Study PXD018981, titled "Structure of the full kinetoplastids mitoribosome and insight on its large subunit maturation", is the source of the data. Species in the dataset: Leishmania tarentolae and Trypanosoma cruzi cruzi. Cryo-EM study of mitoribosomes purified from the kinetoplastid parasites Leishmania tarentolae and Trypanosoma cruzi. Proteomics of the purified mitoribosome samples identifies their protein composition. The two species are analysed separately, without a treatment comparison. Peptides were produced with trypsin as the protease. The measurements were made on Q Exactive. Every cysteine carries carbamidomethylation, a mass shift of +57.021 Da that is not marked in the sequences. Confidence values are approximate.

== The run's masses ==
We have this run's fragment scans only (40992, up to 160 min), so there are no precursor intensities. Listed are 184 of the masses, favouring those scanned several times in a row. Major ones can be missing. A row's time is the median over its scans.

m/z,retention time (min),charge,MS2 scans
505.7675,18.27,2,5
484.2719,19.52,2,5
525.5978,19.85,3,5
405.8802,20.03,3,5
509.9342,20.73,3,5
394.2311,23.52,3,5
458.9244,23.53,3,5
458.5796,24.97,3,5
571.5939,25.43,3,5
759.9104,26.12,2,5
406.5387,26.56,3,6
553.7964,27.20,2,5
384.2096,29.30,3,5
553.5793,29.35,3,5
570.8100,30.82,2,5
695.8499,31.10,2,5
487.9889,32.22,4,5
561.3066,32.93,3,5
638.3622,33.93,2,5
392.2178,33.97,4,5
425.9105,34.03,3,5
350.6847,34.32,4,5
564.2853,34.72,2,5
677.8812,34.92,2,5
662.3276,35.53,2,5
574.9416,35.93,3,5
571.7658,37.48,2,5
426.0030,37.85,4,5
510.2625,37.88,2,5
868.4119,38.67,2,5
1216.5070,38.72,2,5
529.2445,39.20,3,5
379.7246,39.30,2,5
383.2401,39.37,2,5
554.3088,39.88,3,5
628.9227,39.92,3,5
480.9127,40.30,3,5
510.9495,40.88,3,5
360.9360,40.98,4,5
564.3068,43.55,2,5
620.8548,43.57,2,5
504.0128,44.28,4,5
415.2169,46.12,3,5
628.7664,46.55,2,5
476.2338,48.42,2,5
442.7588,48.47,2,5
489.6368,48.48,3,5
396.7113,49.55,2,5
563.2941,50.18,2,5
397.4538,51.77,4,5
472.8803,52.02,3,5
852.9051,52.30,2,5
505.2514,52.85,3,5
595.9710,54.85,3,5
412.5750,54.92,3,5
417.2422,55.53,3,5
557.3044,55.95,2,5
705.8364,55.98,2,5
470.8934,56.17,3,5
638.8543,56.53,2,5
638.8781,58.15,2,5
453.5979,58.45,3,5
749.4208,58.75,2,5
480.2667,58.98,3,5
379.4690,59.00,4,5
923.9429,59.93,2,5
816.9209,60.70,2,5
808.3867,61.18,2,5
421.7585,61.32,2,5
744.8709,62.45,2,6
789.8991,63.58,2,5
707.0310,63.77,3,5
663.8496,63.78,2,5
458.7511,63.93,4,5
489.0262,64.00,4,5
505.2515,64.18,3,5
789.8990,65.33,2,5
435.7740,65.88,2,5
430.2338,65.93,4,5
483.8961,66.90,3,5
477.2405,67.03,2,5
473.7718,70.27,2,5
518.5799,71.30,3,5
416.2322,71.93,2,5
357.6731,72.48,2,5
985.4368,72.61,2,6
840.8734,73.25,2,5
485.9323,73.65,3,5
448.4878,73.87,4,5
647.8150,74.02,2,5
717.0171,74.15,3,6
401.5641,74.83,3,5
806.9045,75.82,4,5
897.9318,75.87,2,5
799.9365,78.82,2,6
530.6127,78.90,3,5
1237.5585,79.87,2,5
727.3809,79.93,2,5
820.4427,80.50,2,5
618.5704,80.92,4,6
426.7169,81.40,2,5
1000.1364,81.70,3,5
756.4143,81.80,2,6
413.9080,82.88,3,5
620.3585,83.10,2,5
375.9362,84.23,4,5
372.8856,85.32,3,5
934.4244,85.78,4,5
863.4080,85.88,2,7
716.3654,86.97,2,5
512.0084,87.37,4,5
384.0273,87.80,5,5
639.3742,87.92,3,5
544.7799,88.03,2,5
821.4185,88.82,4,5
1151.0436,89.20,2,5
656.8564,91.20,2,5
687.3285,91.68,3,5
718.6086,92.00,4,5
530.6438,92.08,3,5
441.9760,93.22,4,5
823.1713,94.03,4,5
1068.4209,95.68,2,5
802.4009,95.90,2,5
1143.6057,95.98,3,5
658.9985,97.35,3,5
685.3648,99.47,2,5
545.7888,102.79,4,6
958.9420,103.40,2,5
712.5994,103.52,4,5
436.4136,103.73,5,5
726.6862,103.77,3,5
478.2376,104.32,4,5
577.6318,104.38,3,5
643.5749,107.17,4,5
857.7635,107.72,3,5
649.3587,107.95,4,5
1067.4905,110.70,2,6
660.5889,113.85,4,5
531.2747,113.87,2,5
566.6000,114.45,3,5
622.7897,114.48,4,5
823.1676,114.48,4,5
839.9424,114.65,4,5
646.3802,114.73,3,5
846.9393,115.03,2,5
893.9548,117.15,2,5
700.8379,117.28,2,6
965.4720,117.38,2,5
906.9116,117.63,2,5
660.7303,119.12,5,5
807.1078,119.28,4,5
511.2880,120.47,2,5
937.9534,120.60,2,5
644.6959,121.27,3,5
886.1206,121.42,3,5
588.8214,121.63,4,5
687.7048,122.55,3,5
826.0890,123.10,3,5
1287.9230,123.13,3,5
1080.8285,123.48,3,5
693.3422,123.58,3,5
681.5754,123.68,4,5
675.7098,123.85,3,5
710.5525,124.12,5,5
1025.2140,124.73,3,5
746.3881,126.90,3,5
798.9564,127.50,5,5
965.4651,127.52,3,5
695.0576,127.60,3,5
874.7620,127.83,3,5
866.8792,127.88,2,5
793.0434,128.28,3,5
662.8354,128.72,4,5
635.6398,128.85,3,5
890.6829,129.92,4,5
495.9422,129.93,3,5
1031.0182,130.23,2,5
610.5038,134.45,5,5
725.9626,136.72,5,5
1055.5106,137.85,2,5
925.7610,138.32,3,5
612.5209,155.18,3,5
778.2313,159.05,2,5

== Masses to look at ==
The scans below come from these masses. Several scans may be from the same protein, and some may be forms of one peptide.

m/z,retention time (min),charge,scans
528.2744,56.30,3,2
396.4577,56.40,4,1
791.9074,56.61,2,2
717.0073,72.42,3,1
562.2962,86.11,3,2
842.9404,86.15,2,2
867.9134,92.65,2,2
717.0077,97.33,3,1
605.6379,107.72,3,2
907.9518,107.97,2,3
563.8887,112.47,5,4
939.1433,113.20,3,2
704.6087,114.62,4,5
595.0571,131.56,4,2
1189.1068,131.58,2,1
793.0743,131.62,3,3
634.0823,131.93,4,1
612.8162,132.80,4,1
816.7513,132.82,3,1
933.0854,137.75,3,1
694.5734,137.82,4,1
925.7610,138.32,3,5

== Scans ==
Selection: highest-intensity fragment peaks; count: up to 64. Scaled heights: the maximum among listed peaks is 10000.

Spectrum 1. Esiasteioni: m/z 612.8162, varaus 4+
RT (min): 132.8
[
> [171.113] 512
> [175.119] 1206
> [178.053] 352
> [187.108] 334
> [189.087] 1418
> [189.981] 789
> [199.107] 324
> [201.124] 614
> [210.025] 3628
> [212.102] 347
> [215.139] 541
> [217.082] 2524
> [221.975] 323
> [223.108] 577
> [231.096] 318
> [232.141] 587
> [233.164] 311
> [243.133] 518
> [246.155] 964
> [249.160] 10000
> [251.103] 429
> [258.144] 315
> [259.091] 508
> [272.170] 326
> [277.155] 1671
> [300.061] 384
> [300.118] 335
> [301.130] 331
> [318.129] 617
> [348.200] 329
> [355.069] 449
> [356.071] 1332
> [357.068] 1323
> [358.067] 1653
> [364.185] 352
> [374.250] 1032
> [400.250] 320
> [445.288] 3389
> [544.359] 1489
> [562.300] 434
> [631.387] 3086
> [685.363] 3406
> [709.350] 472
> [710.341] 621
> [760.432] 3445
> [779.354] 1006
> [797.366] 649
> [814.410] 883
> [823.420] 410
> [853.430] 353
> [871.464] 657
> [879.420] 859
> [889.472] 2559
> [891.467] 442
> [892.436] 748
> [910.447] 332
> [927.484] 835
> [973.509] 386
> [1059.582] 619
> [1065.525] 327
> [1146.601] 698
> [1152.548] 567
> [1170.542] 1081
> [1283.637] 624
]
Possible sequences: {"LYSETPLHDVFSGLEESVAKAR": 0.99}
Source protein: Uncharacterized protein (LtaPh_2209500, A0A640KGX4)
Matched peaks: 171.113 GL internal; 175.119 y1; 187.108 SV internal; 189.087 SE-CO internal; 199.107 TP internal; 215.139 LE-CO internal; 217.082 SE internal; 223.108 YS-CO internal; 231.096 ET internal; 243.133 LE internal; 246.155 y2; 249.160 a2; 251.103 YS internal; 258.144 SGL internal; 259.091 EE internal; 277.155 b2; 300.118 SET-H2O internal; 318.129 SET internal; 348.200 PLH internal; 364.185 b3; 374.250 y3; 445.288 y4; 544.359 y5; 562.300 PLHDV internal; 631.387 y6; 760.432 y7; 814.410 y15-NH3^2+; 871.464 y8-H2O; 889.472 y8; 1059.582 y10; 1146.601 y11

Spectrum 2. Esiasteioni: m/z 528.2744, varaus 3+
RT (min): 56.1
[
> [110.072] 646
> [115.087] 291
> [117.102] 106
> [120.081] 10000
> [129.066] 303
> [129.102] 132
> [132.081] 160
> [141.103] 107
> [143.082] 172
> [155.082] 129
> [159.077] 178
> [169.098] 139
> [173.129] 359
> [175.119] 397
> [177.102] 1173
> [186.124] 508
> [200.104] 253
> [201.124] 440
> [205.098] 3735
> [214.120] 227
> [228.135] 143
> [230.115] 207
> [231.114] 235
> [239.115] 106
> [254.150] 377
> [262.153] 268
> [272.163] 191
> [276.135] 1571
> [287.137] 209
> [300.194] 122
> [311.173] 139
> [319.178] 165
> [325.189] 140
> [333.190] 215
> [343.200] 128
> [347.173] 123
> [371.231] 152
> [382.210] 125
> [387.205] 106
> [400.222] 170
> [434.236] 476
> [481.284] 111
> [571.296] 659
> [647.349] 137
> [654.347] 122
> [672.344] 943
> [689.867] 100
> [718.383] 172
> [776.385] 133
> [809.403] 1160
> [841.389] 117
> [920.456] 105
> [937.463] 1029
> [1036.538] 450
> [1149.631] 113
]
Possible sequences: {"FGAASLVQHTHTASR": 0.99}
Source protein: Uncharacterized protein (LtaPh_2209500, A0A640KGX4)
Matched peaks: 110.072 Imm-H; 115.087 AA-CO internal; 120.081 Imm-F; 129.066 GA internal; 143.082 AA internal; 159.077 AS internal; 173.129 SL-CO internal; 175.119 y1; 177.102 a2; 200.104 GAA internal; 201.124 SL internal; 205.098 b2; 228.135 VQ internal; 230.115 AAS internal; 239.115 HT internal; 254.150 ASL-H2O internal; 262.153 y2; 272.163 ASL internal; 276.135 b3; 287.137 GAAS internal; 300.194 SLV internal; 319.178 a4; 333.190 y3; 343.200 AASL internal; 347.173 b4; 371.231 ASLV internal; 434.236 y4; 571.296 y5; 654.347 y12^2+; 672.344 y6; 689.867 y13^2+; 718.383 y14^2+; 809.403 y7; 937.463 y8; 1036.538 y9

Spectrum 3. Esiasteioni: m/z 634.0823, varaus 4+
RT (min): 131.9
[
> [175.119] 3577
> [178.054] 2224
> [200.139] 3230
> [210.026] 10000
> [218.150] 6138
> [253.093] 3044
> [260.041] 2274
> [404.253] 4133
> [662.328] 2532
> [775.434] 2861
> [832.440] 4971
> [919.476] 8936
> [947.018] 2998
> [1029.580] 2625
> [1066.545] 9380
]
Possible sequences: {"RRLYSETPLHDVFSGLEESVAK": 0.90}
Source protein: Uncharacterized protein (LtaPh_2209500, A0A640KGX4)
Matched peaks: 200.139 y2-H2O; 218.150 y2; 253.093 HD internal; 404.253 y4; 662.328 y6; 775.434 y7; 832.440 y8; 919.476 y9; 1066.545 y10

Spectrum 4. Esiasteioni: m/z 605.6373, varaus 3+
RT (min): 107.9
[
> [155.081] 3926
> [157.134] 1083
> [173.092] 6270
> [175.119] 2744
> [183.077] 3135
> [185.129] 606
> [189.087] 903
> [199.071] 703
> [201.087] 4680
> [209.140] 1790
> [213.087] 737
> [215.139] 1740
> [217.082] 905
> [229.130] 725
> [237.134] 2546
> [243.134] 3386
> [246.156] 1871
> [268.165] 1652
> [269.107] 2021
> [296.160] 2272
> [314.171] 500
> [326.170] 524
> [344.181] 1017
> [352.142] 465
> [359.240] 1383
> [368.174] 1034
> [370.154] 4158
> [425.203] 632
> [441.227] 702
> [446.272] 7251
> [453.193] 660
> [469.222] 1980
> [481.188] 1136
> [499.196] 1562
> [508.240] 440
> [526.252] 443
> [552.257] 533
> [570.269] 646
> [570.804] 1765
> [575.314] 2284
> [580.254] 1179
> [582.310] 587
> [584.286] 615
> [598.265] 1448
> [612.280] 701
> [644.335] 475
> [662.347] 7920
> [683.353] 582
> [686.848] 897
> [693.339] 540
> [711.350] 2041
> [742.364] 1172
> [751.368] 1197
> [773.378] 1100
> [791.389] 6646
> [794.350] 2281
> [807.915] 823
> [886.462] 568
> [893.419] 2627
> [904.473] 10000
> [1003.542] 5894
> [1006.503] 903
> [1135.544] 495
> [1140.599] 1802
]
Possible sequences: {"EALETMHVLESESLAR": 0.99}
Source protein: Uncharacterized protein (LtaPh_2209500, A0A640KGX4)
Matched peaks: 157.134 AL-CO internal; 173.092 a2; 175.119 y1; 183.077 b2-H2O; 185.129 AL internal; 189.087 ES-CO internal; 199.071 ES-H2O internal; 201.087 b2; 209.140 HV-CO internal; 215.139 LE-CO internal; 217.082 ES internal; 229.130 y2-NH3; 237.134 HV internal; 243.134 LE internal; 246.156 y2; 269.107 MH internal; 296.160 b3-H2O; 314.171 b3; 326.170 LET-H2O internal; 344.181 LET internal; 352.142 TMH-H2O internal; 359.240 y3; 368.174 MHV internal; 370.154 TMH internal; 425.203 b4-H2O; 446.272 y4; 469.222 TMHV internal; 499.196 ETMH internal; 526.252 b5-H2O; 570.804 y10^2+; 575.314 y5; 644.335 y6-H2O; 662.347 y6; 686.848 y12^2+; 742.364 y13-H2O^2+; 751.368 y13^2+; 773.378 y7-H2O; 791.389 y7; 794.350 b7-H2O; 807.915 y14^2+; 886.462 y8-H2O; 893.419 b8-H2O; 904.473 y8; 1003.542 y9; 1006.503 b9-H2O; 1135.544 b10-H2O; 1140.599 y10

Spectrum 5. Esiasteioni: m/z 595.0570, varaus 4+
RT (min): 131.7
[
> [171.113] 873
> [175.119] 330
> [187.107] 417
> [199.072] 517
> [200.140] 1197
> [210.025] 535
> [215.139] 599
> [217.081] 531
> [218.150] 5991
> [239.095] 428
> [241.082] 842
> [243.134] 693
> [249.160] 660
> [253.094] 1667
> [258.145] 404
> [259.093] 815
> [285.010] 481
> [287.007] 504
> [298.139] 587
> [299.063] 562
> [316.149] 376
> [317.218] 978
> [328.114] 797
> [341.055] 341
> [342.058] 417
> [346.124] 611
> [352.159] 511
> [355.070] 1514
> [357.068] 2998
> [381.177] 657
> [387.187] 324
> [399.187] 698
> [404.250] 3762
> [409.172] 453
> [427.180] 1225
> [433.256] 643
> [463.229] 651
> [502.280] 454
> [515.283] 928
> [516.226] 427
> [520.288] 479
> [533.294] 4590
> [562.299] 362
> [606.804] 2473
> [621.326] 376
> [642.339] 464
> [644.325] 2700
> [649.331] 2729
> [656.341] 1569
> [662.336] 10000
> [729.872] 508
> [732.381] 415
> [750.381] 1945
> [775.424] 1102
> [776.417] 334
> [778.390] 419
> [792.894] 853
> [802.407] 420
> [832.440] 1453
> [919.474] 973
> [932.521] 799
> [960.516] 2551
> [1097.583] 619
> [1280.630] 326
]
Against scan 3, the neutral mass is about 156.10 Da lighter. The peaks in common include that scan's y2, y4, y6, y7, y8 and y9.
Possible sequences: {"RLYSETPLHDVFSGLEESVAK": 0.99}
Source protein: Uncharacterized protein (LtaPh_2209500, A0A640KGX4)
Matched peaks: 171.113 GL internal; 187.107 SV internal; 199.072 SE-H2O internal; 200.140 y2-H2O; 215.139 LE-CO internal; 217.081 SE internal; 218.150 y2; 241.082 EE-H2O internal; 243.134 LE internal; 253.094 HD internal; 258.145 y5-H2O^2+; 259.093 EE internal; 298.139 ESV-H2O internal; 316.149 ESV internal; 317.218 y3; 328.114 EES-H2O internal; 346.124 EES internal; 352.159 HDV internal; 387.187 SGLE internal; 404.250 y4; 433.256 b3; 463.229 PLHD internal; 502.280 b4-H2O; 515.283 y5-H2O; 520.288 b4; 533.294 y5; 562.299 PLHDV internal; 606.804 b10^2+; 644.325 y6-H2O; 649.331 b5; 656.341 b11^2+; 662.336 y6; 729.872 b12^2+; 750.381 b6; 775.424 y7; 792.894 b14-H2O^2+; 832.440 y8; 919.474 y9; 932.521 a8; 960.516 b8; 1097.583 b9; 1280.630 y12

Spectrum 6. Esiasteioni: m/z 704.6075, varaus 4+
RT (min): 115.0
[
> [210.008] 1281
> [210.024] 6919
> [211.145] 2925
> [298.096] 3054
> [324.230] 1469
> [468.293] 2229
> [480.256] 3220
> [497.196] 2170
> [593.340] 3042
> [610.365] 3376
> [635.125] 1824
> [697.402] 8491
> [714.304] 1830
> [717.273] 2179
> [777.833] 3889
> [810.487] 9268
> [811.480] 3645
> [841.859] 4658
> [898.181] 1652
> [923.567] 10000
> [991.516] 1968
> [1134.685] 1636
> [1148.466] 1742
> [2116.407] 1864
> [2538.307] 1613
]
Possible sequences: {"HCAQYGVEMAHAAQQPLLLSAAHLAK": 0.90}
Source protein: Uncharacterized protein (LtaPh_2209500, A0A640KGX4)
Matched peaks: 211.145 PL internal; 298.096 b2; 324.230 PLL internal; 468.293 y4; 497.196 b4; 593.340 y6-NH3; 610.365 y6; 697.402 y7; 717.273 b6; 777.833 b14^2+; 810.487 y8; 841.859 b15^2+; 923.567 y9

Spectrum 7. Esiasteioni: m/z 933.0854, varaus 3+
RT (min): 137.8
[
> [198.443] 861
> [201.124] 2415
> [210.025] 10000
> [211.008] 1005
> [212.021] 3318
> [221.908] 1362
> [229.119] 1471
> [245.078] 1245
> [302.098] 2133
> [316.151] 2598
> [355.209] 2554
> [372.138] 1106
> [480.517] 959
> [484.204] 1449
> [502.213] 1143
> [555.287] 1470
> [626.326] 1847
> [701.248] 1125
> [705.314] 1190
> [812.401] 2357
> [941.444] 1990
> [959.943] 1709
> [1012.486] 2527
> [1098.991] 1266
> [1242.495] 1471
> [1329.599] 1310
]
Possible sequences: {"SIDEGVYDPEDLLDTTAEWAAEHAK, carrying a sodium ion in place of a proton (+21.982 Da) at an undetermined site": 0.90}
Source protein: Uncharacterized protein (LtaPh_2209500, A0A640KGX4)
Matched peaks: 201.124 b2; 229.119 ID internal; 245.078 DE internal; 302.098 DEG internal; 316.151 b3; 355.209 y3; 484.204 b5-H2O; 502.213 b5; 555.287 y5; 626.326 y6; 812.401 y7; 941.444 y8; 959.943 y17^2+; 1012.486 y9; 1098.991 y19^2+; 1242.495 b11; 1329.599 y12

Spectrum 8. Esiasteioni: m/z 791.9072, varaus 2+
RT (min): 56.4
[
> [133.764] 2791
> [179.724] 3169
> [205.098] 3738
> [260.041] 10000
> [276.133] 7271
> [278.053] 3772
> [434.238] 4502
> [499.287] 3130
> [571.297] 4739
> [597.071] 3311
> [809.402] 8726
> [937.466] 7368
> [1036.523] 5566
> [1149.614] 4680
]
Same neutral mass as scan 2, in a different charge state and at about the same time. The peaks in common include scan 2's b2, b3, y4, y5, y7, y8 and y9.
Possible sequences: {"FGAASLVQHTHTASR": 0.99}
Source protein: Uncharacterized protein (LtaPh_2209500, A0A640KGX4)
Matched peaks: 205.098 b2; 276.133 b3; 434.238 y4; 571.297 y5; 809.402 y7; 937.466 y8; 1036.523 y9; 1149.614 y10

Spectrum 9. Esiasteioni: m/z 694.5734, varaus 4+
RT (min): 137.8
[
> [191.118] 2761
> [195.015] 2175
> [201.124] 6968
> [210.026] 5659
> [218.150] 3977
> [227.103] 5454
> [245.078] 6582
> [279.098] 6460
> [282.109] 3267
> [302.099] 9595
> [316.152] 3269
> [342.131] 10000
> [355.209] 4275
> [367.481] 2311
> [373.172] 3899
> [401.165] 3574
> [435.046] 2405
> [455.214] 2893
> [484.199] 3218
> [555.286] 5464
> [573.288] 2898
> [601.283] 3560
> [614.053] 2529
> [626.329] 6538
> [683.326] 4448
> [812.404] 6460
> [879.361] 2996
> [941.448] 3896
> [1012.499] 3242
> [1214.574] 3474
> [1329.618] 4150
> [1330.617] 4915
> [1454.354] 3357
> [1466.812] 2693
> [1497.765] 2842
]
Relative to scan 7, the neutral mass is about 21.97 Da lighter. Recurring here: scan 7's b3, y3, y5, y6, y7, y8, y9 and y12.
Possible sequences: {"SIDEGVYDPEDLLDTTAEWAAEHAK": 0.99}
Source protein: Uncharacterized protein (LtaPh_2209500, A0A640KGX4)
Matched peaks: 201.124 b2; 218.150 y2; 227.103 PE internal; 245.078 DE internal; 279.098 YD internal; 302.099 DEG internal; 316.152 b3; 342.131 DPE internal; 355.209 y3; 401.165 DEGV internal; 455.214 PEDL internal; 484.199 b5-H2O; 555.286 y5; 573.288 a6; 601.283 b6; 626.329 y6; 683.326 PEDLLD internal; 812.404 y7; 879.361 b8; 941.448 y8; 1012.499 y9; 1214.574 y11; 1329.618 y12; 1330.617 y12 13C

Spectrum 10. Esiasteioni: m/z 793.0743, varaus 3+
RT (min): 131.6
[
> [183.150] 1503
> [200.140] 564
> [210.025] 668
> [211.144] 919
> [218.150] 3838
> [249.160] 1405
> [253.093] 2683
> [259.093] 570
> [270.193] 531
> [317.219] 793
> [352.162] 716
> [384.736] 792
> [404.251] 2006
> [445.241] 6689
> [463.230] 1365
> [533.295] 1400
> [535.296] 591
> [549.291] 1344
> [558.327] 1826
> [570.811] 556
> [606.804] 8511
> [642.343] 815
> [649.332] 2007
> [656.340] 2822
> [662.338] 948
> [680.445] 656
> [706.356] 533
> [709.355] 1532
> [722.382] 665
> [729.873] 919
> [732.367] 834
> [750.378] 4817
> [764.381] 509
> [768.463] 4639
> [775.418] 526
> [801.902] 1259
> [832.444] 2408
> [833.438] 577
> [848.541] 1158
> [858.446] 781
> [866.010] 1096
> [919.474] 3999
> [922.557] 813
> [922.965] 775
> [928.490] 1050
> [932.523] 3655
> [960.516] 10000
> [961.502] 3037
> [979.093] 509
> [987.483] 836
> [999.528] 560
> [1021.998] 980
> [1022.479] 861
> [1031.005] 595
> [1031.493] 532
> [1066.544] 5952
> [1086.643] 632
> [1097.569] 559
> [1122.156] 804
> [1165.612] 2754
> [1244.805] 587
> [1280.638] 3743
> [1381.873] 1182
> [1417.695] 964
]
The same neutral mass as scan 5, in a different charge state and at about the same time. The peaks in common include scan 5's y3, y4, y5, y6, y7, y8, y9 and y12.
Possible sequences: {"RLYSETPLHDVFSGLEESVAK": 0.99}
Source protein: Uncharacterized protein (LtaPh_2209500, A0A640KGX4)
Matched peaks: 183.150 PL-CO internal; 200.140 y2-H2O; 211.144 PL internal; 218.150 y2; 253.093 HD internal; 259.093 EE internal; 270.193 b2; 317.219 y3; 352.162 HDV internal; 404.251 y4; 463.230 PLHD internal; 533.295 y5; 549.291 b9^2+; 606.804 b10^2+; 649.332 b5; 656.340 b11^2+; 662.338 y6; 709.355 y13^2+; 722.382 a6; 729.873 b12^2+; 732.367 b6-H2O; 750.378 b6; 764.381 b13-H2O^2+; 775.418 y7; 801.902 b14^2+; 832.444 y8; 858.446 b15^2+; 919.474 y9; 922.965 b16^2+; 932.523 a8; 960.516 b8; 987.483 b17^2+; 1021.998 b18-H2O^2+; 1022.479 b18-NH3^2+; 1031.005 b18^2+; 1066.544 y10; 1097.569 b9; 1165.612 y11; 1280.638 y12; 1417.695 y13

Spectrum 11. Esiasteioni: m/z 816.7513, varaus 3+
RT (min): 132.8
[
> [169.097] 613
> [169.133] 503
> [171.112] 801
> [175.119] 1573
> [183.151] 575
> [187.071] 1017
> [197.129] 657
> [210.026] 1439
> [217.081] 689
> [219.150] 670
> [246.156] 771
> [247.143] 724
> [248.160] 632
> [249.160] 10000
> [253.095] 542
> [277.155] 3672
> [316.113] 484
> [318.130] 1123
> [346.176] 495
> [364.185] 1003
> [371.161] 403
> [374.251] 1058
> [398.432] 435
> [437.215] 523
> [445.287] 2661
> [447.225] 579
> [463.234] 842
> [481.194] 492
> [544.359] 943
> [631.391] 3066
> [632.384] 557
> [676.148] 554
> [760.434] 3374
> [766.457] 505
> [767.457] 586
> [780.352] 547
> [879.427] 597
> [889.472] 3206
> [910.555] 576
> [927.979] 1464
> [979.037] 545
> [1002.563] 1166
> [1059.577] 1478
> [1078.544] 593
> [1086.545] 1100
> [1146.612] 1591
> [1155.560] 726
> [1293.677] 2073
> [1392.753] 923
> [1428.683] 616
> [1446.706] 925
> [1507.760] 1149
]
The same neutral mass as scan 1, in a different charge state and at about the same time. Shared peaks include that scan's y3, y4, y5, y6, y7, y8, y10 and y11.
Possible sequences: {"LYSETPLHDVFSGLEESVAKAR": 0.99}
Source protein: Uncharacterized protein (LtaPh_2209500, A0A640KGX4)
Matched peaks: 171.112 GL internal; 175.119 y1; 217.081 SE internal; 219.150 VF-CO internal; 246.156 y2; 247.143 VF internal; 249.160 a2; 253.095 HD internal; 277.155 b2; 318.130 SET internal; 346.176 b3-H2O; 364.185 b3; 374.251 y3; 445.287 y4; 481.194 YSET internal; 544.359 y5; 631.391 y6; 760.434 y7; 889.472 y8; 927.979 y17^2+; 1002.563 y9; 1059.577 y10; 1086.545 y20^2+; 1146.612 y11; 1155.560 b10; 1293.677 y12; 1392.753 y13; 1428.683 b13-H2O; 1446.706 b13; 1507.760 y14

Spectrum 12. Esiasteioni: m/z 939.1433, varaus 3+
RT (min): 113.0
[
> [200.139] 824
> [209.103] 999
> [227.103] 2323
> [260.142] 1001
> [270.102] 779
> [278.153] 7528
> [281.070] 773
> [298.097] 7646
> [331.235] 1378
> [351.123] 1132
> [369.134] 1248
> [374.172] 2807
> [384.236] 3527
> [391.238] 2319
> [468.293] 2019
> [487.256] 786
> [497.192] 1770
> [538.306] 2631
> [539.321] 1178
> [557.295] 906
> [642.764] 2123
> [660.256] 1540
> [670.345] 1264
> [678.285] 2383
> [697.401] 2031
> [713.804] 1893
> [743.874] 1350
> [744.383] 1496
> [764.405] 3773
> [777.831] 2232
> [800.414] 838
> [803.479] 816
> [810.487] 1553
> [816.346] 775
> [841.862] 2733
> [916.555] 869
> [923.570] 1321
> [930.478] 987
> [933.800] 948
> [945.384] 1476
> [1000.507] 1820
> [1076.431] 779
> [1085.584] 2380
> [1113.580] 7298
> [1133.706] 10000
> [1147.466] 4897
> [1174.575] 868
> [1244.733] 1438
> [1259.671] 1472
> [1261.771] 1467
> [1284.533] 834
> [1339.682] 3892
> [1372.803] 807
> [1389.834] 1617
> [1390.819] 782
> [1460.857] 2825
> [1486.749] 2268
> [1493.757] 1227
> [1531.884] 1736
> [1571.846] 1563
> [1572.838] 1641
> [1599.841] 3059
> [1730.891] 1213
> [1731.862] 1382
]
Same neutral mass as scan 6, in a different charge state, but 2 min earlier. Shared peaks include scan 6's b2, b4, b14^2+, b15^2+, y4, y7, y8 and y9.
Possible sequences: {"HCAQYGVEMAHAAQQPLLLSAAHLAK": 0.99}
Source protein: Uncharacterized protein (LtaPh_2209500, A0A640KGX4)
Matched peaks: 200.139 y2-H2O; 209.103 AH internal; 270.102 a2; 298.097 b2; 331.235 y3; 351.123 b3-H2O; 369.134 b3; 468.293 y4; 497.192 b4; 642.764 b11^2+; 660.256 b5; 678.285 b12^2+; 697.401 y7; 713.804 b13^2+; 777.831 b14^2+; 810.487 y8; 816.346 b7; 841.862 b15^2+; 923.570 y9; 945.384 b8; 1076.431 b9; 1133.706 y11; 1147.466 b10; 1174.575 b22^2+; 1244.733 y12-NH3; 1259.671 y24^2+; 1261.771 y12; 1284.533 b11; 1339.682 y25^2+; 1372.803 y13-NH3; 1389.834 y13; 1460.857 y14; 1531.884 y15
Another precursor seems to contribute: NLRPGYGQNLPEFIMK, charge 2, m/z 938.99; its peaks: 278.153 y2; 384.236 b3; 391.238 y3; 538.306 y4; 764.405 y6; 1113.580 b10; 1486.749 b13

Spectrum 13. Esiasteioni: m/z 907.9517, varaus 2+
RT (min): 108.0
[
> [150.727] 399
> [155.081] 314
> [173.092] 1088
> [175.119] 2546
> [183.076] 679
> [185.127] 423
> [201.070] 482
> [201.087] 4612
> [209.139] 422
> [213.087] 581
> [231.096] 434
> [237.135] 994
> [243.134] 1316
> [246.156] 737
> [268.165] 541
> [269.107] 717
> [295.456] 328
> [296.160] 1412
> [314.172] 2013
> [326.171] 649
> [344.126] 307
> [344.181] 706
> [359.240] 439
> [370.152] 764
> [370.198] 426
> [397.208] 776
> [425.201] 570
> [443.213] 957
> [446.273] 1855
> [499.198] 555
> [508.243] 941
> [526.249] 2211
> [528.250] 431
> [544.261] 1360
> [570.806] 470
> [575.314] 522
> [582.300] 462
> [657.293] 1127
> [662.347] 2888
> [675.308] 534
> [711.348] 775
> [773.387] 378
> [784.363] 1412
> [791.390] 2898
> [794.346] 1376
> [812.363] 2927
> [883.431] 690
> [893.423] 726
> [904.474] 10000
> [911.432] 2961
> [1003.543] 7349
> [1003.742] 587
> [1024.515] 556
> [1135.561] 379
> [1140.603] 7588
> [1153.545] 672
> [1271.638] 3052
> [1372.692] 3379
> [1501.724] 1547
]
The same neutral mass as scan 4, in a different charge state and at about the same time. Recurring here: scan 4's y4, y5, y6, y7, y8, y9, y10 and y10^2+.
Possible sequences: {"EALETMHVLESESLAR": 0.99}
Source protein: Uncharacterized protein (LtaPh_2209500, A0A640KGX4)
Matched peaks: 173.092 a2; 175.119 y1; 183.076 b2-H2O; 185.127 AL internal; 201.087 b2; 209.139 HV-CO internal; 213.087 ET-H2O internal; 231.096 ET internal; 237.135 HV internal; 243.134 LE internal; 246.156 y2; 269.107 MH internal; 296.160 b3-H2O; 314.172 b3; 326.171 LET-H2O internal; 344.181 LET internal; 359.240 y3; 370.152 TMH internal; 425.201 b4-H2O; 443.213 b4; 446.273 y4; 499.198 ETMH internal; 526.249 b5-H2O; 544.261 b5; 570.806 y10^2+; 575.314 y5; 657.293 b6-H2O; 662.347 y6; 675.308 b6; 773.387 y7-H2O; 784.363 a7; 791.390 y7; 794.346 b7-H2O; 812.363 b7; 883.431 a8; 893.423 b8-H2O; 904.474 y8; 911.432 b8; 1003.543 y9; 1024.515 b9; 1140.603 y10; 1153.545 b10; 1271.638 y11; 1372.692 y12; 1501.724 y13

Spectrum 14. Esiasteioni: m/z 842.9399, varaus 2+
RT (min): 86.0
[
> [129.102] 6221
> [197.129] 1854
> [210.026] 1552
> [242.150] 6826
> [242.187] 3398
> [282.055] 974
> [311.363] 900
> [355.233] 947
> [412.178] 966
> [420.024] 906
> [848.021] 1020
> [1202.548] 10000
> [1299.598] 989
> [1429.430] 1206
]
Possible sequences: {"AAVLKPHFNSVWCR": 0.60, "other": 0.40}
Source protein: Uncharacterized protein (LtaPh_2209500, A0A640KGX4), if the peptide is right
Matched peaks: 242.150 b3; 242.187 LK internal; 355.233 b4; 1202.548 y9

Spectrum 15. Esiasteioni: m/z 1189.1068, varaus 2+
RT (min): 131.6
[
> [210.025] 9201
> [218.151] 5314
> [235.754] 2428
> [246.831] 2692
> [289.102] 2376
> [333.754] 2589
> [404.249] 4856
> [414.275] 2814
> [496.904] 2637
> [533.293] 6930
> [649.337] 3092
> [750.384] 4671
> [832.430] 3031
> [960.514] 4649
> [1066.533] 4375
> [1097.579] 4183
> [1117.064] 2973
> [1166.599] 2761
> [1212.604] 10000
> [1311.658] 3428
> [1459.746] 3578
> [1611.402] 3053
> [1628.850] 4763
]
The same neutral mass as scan 5, at another charge and at about the same time. Recurring here: that scan's b5, b6, b8, b9, y2, y4, y5 and y8.
Possible sequences: {"RLYSETPLHDVFSGLEESVAK": 0.99}
Source protein: Uncharacterized protein (LtaPh_2209500, A0A640KGX4)
Matched peaks: 218.151 y2; 404.249 y4; 533.293 y5; 649.337 b5; 750.384 b6; 832.430 y8; 960.514 b8; 1066.533 y10; 1097.579 b9; 1212.604 b10; 1311.658 b11

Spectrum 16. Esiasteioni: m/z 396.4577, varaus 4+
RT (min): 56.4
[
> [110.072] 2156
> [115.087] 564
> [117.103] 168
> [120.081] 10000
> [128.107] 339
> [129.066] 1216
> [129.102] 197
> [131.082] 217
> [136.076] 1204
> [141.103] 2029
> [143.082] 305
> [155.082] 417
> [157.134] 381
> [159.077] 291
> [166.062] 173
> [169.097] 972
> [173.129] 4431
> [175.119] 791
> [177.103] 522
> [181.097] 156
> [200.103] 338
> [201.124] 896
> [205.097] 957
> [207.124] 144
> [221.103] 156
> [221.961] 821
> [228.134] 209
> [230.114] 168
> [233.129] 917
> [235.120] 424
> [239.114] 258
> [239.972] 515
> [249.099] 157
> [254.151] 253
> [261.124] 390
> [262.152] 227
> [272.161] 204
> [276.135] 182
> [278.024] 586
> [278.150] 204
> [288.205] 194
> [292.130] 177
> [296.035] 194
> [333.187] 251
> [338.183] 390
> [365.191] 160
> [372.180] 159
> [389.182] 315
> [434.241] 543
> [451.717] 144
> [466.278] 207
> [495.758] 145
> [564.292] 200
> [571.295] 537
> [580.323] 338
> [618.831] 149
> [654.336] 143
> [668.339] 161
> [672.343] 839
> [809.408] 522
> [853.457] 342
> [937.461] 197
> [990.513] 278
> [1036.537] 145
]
Same neutral mass as scan 2, at another charge and at about the same time. Shared peaks include that scan's y3, y4, y5, y6, y7, y8, y9 and y12^2+.
Possible sequences: {"FGAASLVQHTHTASR": 0.99}
Source protein: Uncharacterized protein (LtaPh_2209500, A0A640KGX4)
Matched peaks: 110.072 Imm-H; 115.087 AA-CO internal; 120.081 Imm-F; 129.066 GA internal; 131.082 AS-CO internal; 143.082 AA internal; 159.077 AS internal; 175.119 y1; 177.103 a2; 200.103 GAA internal; 205.097 b2; 221.103 HT-H2O internal; 228.134 VQ internal; 230.114 AAS internal; 239.114 HT internal; 254.151 ASL-H2O internal; 262.152 y2; 272.161 ASL internal; 276.135 b3; 333.187 y3; 365.191 VQH internal; 434.241 y4; 571.295 y5; 618.831 y11^2+; 654.336 y12^2+; 672.343 y6; 809.408 y7; 937.461 y8; 1036.537 y9
Another precursor seems to contribute: SLPAPYQPHHSSVNKYR, charge 5, m/z 397.01; its peaks: 201.124 b2; 338.183 y2; 466.278 y3; 580.323 y4; 853.457 y7; 990.513 y8

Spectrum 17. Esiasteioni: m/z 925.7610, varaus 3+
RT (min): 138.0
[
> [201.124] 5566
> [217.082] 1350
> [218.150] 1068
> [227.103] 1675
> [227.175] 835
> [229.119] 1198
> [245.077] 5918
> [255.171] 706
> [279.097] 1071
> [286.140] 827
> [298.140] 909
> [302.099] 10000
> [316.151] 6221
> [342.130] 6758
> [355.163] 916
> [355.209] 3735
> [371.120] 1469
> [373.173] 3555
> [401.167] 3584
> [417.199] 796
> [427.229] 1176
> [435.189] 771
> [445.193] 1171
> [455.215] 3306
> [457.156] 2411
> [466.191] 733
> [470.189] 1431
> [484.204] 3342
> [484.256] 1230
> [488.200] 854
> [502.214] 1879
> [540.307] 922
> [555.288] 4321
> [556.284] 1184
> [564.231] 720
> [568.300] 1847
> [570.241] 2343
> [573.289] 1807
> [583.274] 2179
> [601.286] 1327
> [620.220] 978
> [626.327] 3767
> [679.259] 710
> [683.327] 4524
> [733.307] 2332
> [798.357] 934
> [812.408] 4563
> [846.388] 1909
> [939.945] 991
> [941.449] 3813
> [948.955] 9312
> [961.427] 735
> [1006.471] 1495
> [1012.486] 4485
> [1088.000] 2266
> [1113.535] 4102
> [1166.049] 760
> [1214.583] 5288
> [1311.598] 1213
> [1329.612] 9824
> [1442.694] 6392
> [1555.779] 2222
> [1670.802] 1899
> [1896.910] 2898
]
The same neutral mass as scan 9, at another charge and at about the same time. The peaks in common include scan 9's y3, y5, y6, y7, y8, y9, y11 and y12.
Possible sequences: {"SIDEGVYDPEDLLDTTAEWAAEHAK": 0.99}
Source protein: Uncharacterized protein (LtaPh_2209500, A0A640KGX4)
Matched peaks: 201.124 b2; 217.082 DT internal; 218.150 y2; 227.103 PE internal; 227.175 LL internal; 229.119 ID internal; 245.077 DE internal; 279.097 YD internal; 286.140 EGV internal; 298.140 b3-H2O; 302.099 DEG internal; 316.151 b3; 342.130 DPE internal; 355.209 y3; 401.167 DEGV internal; 417.199 a4; 435.189 GVYD internal; 445.193 b4; 455.215 PEDL internal; 457.156 DPED internal; 484.204 b5-H2O; 484.256 y4; 502.214 b5; 555.288 y5; 568.300 PEDLL internal; 573.289 a6; 583.274 b6-H2O; 601.286 b6; 626.327 y6; 683.327 PEDLLD internal; 812.408 y7; 939.945 y17-H2O^2+; 941.449 y8; 948.955 y17^2+; 1006.471 y18^2+; 1012.486 y9; 1088.000 y19^2+; 1113.535 y10; 1166.049 y21^2+; 1214.583 y11; 1311.598 y12-H2O; 1329.612 y12; 1442.694 y13; 1555.779 y14; 1670.802 y15; 1896.910 y17

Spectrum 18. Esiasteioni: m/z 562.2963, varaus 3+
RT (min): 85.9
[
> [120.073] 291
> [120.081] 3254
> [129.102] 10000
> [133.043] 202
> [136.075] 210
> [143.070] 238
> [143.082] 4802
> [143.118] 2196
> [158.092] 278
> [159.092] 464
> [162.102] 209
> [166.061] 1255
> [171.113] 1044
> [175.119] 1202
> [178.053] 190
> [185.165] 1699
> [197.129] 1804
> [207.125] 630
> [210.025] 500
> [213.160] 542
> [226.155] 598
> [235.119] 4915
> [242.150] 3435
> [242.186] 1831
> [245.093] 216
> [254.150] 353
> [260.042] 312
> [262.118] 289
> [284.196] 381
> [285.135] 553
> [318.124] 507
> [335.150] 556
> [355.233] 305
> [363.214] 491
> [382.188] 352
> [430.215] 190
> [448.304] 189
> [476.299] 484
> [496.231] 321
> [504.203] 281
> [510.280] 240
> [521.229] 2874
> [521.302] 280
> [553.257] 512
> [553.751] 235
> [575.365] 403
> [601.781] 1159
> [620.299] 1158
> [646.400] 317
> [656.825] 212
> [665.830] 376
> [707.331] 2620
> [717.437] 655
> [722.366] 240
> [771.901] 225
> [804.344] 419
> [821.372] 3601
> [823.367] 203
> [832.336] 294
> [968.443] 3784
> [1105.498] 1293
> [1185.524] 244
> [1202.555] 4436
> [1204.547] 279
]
Possible sequences: {"AAVLKPHFNSVWCR": 0.99}
Source protein: Uncharacterized protein (LtaPh_2209500, A0A640KGX4)
Matched peaks: 120.081 Imm-F; 133.043 Imm-C(cam); 143.082 b2; 143.118 AV-CO internal; 158.092 y1-NH3; 159.092 Imm-W; 171.113 AV internal; 175.119 y1; 185.165 VL-CO internal; 207.125 PH-CO internal; 213.160 VL internal; 226.155 KP internal; 235.119 PH internal; 242.150 b3; 242.186 LK internal; 262.118 FN internal; 284.196 AVL internal; 285.135 HF internal; 318.124 y2-NH3; 335.150 y2; 355.233 b4; 363.214 KPH internal; 382.188 PHF internal; 476.299 LKPH internal; 496.231 PHFN internal; 504.203 y3-NH3; 510.280 KPHF internal; 521.229 y3; 553.257 y8^2+; 601.781 y9^2+; 620.299 y4; 656.825 y10-H2O^2+; 665.830 y10^2+; 707.331 y5; 717.437 b7; 722.366 y11^2+; 771.901 y12^2+; 804.344 y6-NH3; 821.372 y6; 968.443 y7; 1105.498 y8; 1185.524 y9-NH3; 1202.555 y9

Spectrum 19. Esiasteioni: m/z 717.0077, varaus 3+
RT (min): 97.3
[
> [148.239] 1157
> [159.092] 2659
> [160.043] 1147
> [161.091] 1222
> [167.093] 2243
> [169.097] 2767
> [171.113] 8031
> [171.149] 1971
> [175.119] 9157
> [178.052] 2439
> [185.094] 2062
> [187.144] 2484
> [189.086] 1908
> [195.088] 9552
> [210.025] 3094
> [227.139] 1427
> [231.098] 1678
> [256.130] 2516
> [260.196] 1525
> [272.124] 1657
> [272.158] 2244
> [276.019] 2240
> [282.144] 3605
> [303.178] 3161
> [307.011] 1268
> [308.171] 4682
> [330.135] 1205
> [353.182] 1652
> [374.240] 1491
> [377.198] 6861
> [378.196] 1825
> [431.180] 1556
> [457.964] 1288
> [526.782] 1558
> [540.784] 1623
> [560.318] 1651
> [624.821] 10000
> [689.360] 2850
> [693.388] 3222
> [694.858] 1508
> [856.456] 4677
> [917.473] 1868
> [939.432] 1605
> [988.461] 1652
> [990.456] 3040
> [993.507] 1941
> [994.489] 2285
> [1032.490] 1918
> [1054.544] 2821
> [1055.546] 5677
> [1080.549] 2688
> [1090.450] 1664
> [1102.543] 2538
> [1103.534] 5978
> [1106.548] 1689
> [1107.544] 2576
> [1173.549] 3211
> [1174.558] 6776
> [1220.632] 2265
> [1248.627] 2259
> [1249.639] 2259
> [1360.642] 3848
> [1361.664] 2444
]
Possible sequences: {"VATSTEEAWAAN[Deamidated]EVEKEQR": 0.99}
Source protein: Uncharacterized protein (LtaPh_2209500, A0A640KGX4)
Matched peaks: 159.092 Imm-W; 171.113 b2; 175.119 y1; 272.158 b3; 303.178 y2; 431.180 TEEA internal; 560.318 y4; 689.360 y5; 917.473 y7; 939.432 y16^2+; 1032.490 y8; 1103.534 y9; 1174.558 y10; 1360.642 y11

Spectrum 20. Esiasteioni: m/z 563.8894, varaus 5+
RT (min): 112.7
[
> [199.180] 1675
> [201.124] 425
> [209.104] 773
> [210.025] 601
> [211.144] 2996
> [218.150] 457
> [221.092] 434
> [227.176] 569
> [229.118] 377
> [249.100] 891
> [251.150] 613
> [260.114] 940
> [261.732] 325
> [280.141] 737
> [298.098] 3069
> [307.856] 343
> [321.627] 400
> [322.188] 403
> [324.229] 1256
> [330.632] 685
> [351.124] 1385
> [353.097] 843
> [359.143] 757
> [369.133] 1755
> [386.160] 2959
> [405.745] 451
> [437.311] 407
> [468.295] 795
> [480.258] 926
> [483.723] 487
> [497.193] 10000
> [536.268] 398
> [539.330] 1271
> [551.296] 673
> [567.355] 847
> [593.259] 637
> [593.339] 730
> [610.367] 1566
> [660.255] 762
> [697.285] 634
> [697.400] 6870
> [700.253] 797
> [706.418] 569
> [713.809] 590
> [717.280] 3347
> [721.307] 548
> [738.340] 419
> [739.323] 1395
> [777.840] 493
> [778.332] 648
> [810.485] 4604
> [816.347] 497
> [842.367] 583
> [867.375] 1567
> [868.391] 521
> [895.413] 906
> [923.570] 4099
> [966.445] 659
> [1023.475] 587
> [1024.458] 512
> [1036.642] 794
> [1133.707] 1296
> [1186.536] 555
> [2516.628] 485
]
The same neutral mass as scan 12, at another charge and at about the same time. The peaks in common include scan 12's b7, b13^2+, b14^2+, y4, y7, y8, y9 and y11.
Possible sequences: {"HCAQYGVEMAHAAQQPLLLSAAHLAK": 0.99}
Source protein: Uncharacterized protein (LtaPh_2209500, A0A640KGX4)
Matched peaks: 199.180 LL-CO internal; 201.124 y2-NH3; 209.104 AH internal; 211.144 PL internal; 218.150 y2; 221.092 YG internal; 227.176 LL internal; 229.118 VE internal; 249.100 b4^2+; 251.150 HL internal; 280.141 AHA internal; 298.098 b2; 321.627 b5-H2O^2+; 322.188 AHL internal; 324.229 PLL internal; 330.632 b5^2+; 351.124 b3-H2O; 359.143 b6^2+; 369.133 b3; 405.745 y8^2+; 437.311 PLLL internal; 468.295 y4; 497.193 b4; 539.330 y5; 567.355 y11^2+; 593.339 y6-NH3; 610.367 y6; 660.255 b5; 697.400 y7; 700.253 b6-NH3; 713.809 b13^2+; 717.280 b6; 777.840 b14^2+; 810.485 y8; 816.347 b7; 923.570 y9; 1036.642 y10; 1133.707 y11

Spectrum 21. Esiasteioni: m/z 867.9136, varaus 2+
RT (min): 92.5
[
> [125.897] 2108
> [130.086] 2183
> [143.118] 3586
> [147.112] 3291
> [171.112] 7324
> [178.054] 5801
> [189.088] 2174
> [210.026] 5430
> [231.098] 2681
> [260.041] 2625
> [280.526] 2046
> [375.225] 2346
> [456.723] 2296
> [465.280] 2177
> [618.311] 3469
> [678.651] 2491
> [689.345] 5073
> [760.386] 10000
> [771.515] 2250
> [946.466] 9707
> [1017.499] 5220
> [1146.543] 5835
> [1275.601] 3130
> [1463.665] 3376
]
Relative to scan 19, the neutral mass is about 414.19 Da lighter. The peaks in common include scan 19's b2. Moved by the same mass: scan 19's y8 to 618.311 (y5 here), y9 to 689.345 (y6 here), y10 to 760.386 (y7 here), y11 to 946.466 (y8 here).
Possible sequences: {"VATSTEEAWAANEVEK": 0.99}
Source protein: Uncharacterized protein (LtaPh_2209500, A0A640KGX4)
Matched peaks: 130.086 y1-NH3; 143.118 a2; 147.112 y1; 171.112 b2; 189.088 TS internal; 231.098 TE internal; 375.225 y3; 618.311 y5; 689.345 y6; 760.386 y7; 946.466 y8; 1017.499 y9; 1146.543 y10; 1275.601 y11; 1463.665 y13

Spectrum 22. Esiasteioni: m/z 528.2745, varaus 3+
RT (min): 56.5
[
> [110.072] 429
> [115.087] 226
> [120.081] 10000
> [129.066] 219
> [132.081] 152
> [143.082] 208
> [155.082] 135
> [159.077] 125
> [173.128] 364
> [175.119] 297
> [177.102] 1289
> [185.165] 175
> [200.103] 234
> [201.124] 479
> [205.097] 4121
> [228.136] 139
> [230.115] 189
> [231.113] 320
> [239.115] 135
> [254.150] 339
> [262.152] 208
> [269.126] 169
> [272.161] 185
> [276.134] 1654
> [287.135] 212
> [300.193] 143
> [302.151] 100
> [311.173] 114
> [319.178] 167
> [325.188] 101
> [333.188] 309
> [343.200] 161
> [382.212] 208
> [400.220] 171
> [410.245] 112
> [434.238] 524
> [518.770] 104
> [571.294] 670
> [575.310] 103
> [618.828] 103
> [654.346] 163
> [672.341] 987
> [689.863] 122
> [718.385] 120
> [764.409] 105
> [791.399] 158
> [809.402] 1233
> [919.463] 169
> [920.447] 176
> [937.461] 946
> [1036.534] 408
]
The same neutral mass as scan 16, at another charge and at about the same time. The peaks in common include that scan's y4, y5, y6, y7, y8, y9, y11^2+ and y12^2+.
Possible sequences: {"FGAASLVQHTHTASR": 0.99}
Source protein: Uncharacterized protein (LtaPh_2209500, A0A640KGX4)
Matched peaks: 110.072 Imm-H; 115.087 AA-CO internal; 120.081 Imm-F; 129.066 GA internal; 143.082 AA internal; 159.077 AS internal; 173.128 SL-CO internal; 175.119 y1; 177.102 a2; 200.103 GAA internal; 201.124 SL internal; 205.097 b2; 228.136 VQ internal; 230.115 AAS internal; 239.115 HT internal; 254.150 ASL-H2O internal; 262.152 y2; 272.161 ASL internal; 276.134 b3; 287.135 GAAS internal; 300.193 SLV internal; 333.188 y3; 343.200 AASL internal; 434.238 y4; 518.770 y9^2+; 571.294 y5; 575.310 y10^2+; 618.828 y11^2+; 654.346 y12^2+; 672.341 y6; 689.863 y13^2+; 791.399 y7-H2O; 809.402 y7; 937.461 y8; 1036.534 y9

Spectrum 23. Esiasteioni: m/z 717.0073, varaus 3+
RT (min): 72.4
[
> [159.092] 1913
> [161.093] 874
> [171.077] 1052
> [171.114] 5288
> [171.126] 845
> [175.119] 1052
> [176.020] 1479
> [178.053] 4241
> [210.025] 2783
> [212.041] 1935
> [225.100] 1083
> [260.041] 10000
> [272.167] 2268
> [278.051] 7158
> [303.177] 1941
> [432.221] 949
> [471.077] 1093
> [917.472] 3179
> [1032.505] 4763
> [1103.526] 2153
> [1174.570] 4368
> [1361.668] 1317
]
Same precursor as scan 19, but 25 min earlier. Shared peaks include scan 19's b2, y1, y2, y7, y8, y9 and y10.
Possible sequences: {"VATSTEEAWAAN[Deamidated]EVEKEQR": 0.90}
Source protein: Uncharacterized protein (LtaPh_2209500, A0A640KGX4)
Matched peaks: 159.092 Imm-W; 171.114 b2; 175.119 y1; 303.177 y2; 432.221 y3; 917.472 y7; 1032.505 y8; 1103.526 y9; 1174.570 y10

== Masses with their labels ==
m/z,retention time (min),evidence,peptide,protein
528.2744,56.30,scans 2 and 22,FGAASLVQHTHTASR,Uncharacterized protein (A0A640KGX4)
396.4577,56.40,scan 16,FGAASLVQHTHTASR,Uncharacterized protein (A0A640KGX4)
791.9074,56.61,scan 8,FGAASLVQHTHTASR,Uncharacterized protein (A0A640KGX4)
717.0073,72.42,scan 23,VATSTEEAWAAN[Deamidated]EVEKEQR,Uncharacterized protein (A0A640KGX4)
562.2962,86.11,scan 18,AAVLKPHFNSVWCR,Uncharacterized protein (A0A640KGX4)
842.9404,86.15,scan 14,AAVLKPHFNSVWCR (uncertain),"Uncharacterized protein (A0A640KGX4), if the peptide is right"
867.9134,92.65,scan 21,VATSTEEAWAANEVEK,Uncharacterized protein (A0A640KGX4)
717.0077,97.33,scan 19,VATSTEEAWAAN[Deamidated]EVEKEQR,Uncharacterized protein (A0A640KGX4)
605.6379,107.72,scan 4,EALETMHVLESESLAR,Uncharacterized protein (A0A640KGX4)
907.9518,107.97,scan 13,EALETMHVLESESLAR,Uncharacterized protein (A0A640KGX4)
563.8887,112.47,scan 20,HCAQYGVEMAHAAQQPLLLSAAHLAK,Uncharacterized protein (A0A640KGX4)
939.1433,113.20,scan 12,HCAQYGVEMAHAAQQPLLLSAAHLAK,Uncharacterized protein (A0A640KGX4)
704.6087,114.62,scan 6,HCAQYGVEMAHAAQQPLLLSAAHLAK,Uncharacterized protein (A0A640KGX4)
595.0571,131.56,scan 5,RLYSETPLHDVFSGLEESVAK,Uncharacterized protein (A0A640KGX4)
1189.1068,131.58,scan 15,RLYSETPLHDVFSGLEESVAK,Uncharacterized protein (A0A640KGX4)
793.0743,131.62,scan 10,RLYSETPLHDVFSGLEESVAK,Uncharacterized protein (A0A640KGX4)
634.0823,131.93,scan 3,RRLYSETPLHDVFSGLEESVAK,Uncharacterized protein (A0A640KGX4)
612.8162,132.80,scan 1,LYSETPLHDVFSGLEESVAKAR,Uncharacterized protein (A0A640KGX4)
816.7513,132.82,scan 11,LYSETPLHDVFSGLEESVAKAR,Uncharacterized protein (A0A640KGX4)
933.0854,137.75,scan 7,"SIDEGVYDPEDLLDTTAEWAAEHAK, carrying a sodium ion in place of a proton (+21.982 Da) at an undetermined site",Uncharacterized protein (A0A640KGX4)
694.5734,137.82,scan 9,SIDEGVYDPEDLLDTTAEWAAEHAK,Uncharacterized protein (A0A640KGX4)
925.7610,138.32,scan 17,SIDEGVYDPEDLLDTTAEWAAEHAK,Uncharacterized protein (A0A640KGX4)

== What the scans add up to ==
- Scans 1, 2, 3, 4, 5, 6, 7, 8, 9, 10, 11, 12, 13, 15, 16, 17, 18, 19, 20, 21, 22 and 23: 10 peptides of Uncharacterized protein (LtaPh_2209500, A0A640KGX4). These scans cover residues 339-382, 417-432, 439-462, 467-480, 486-500 and 545-570 of its 1214 residues. Scan 14 may belong here too.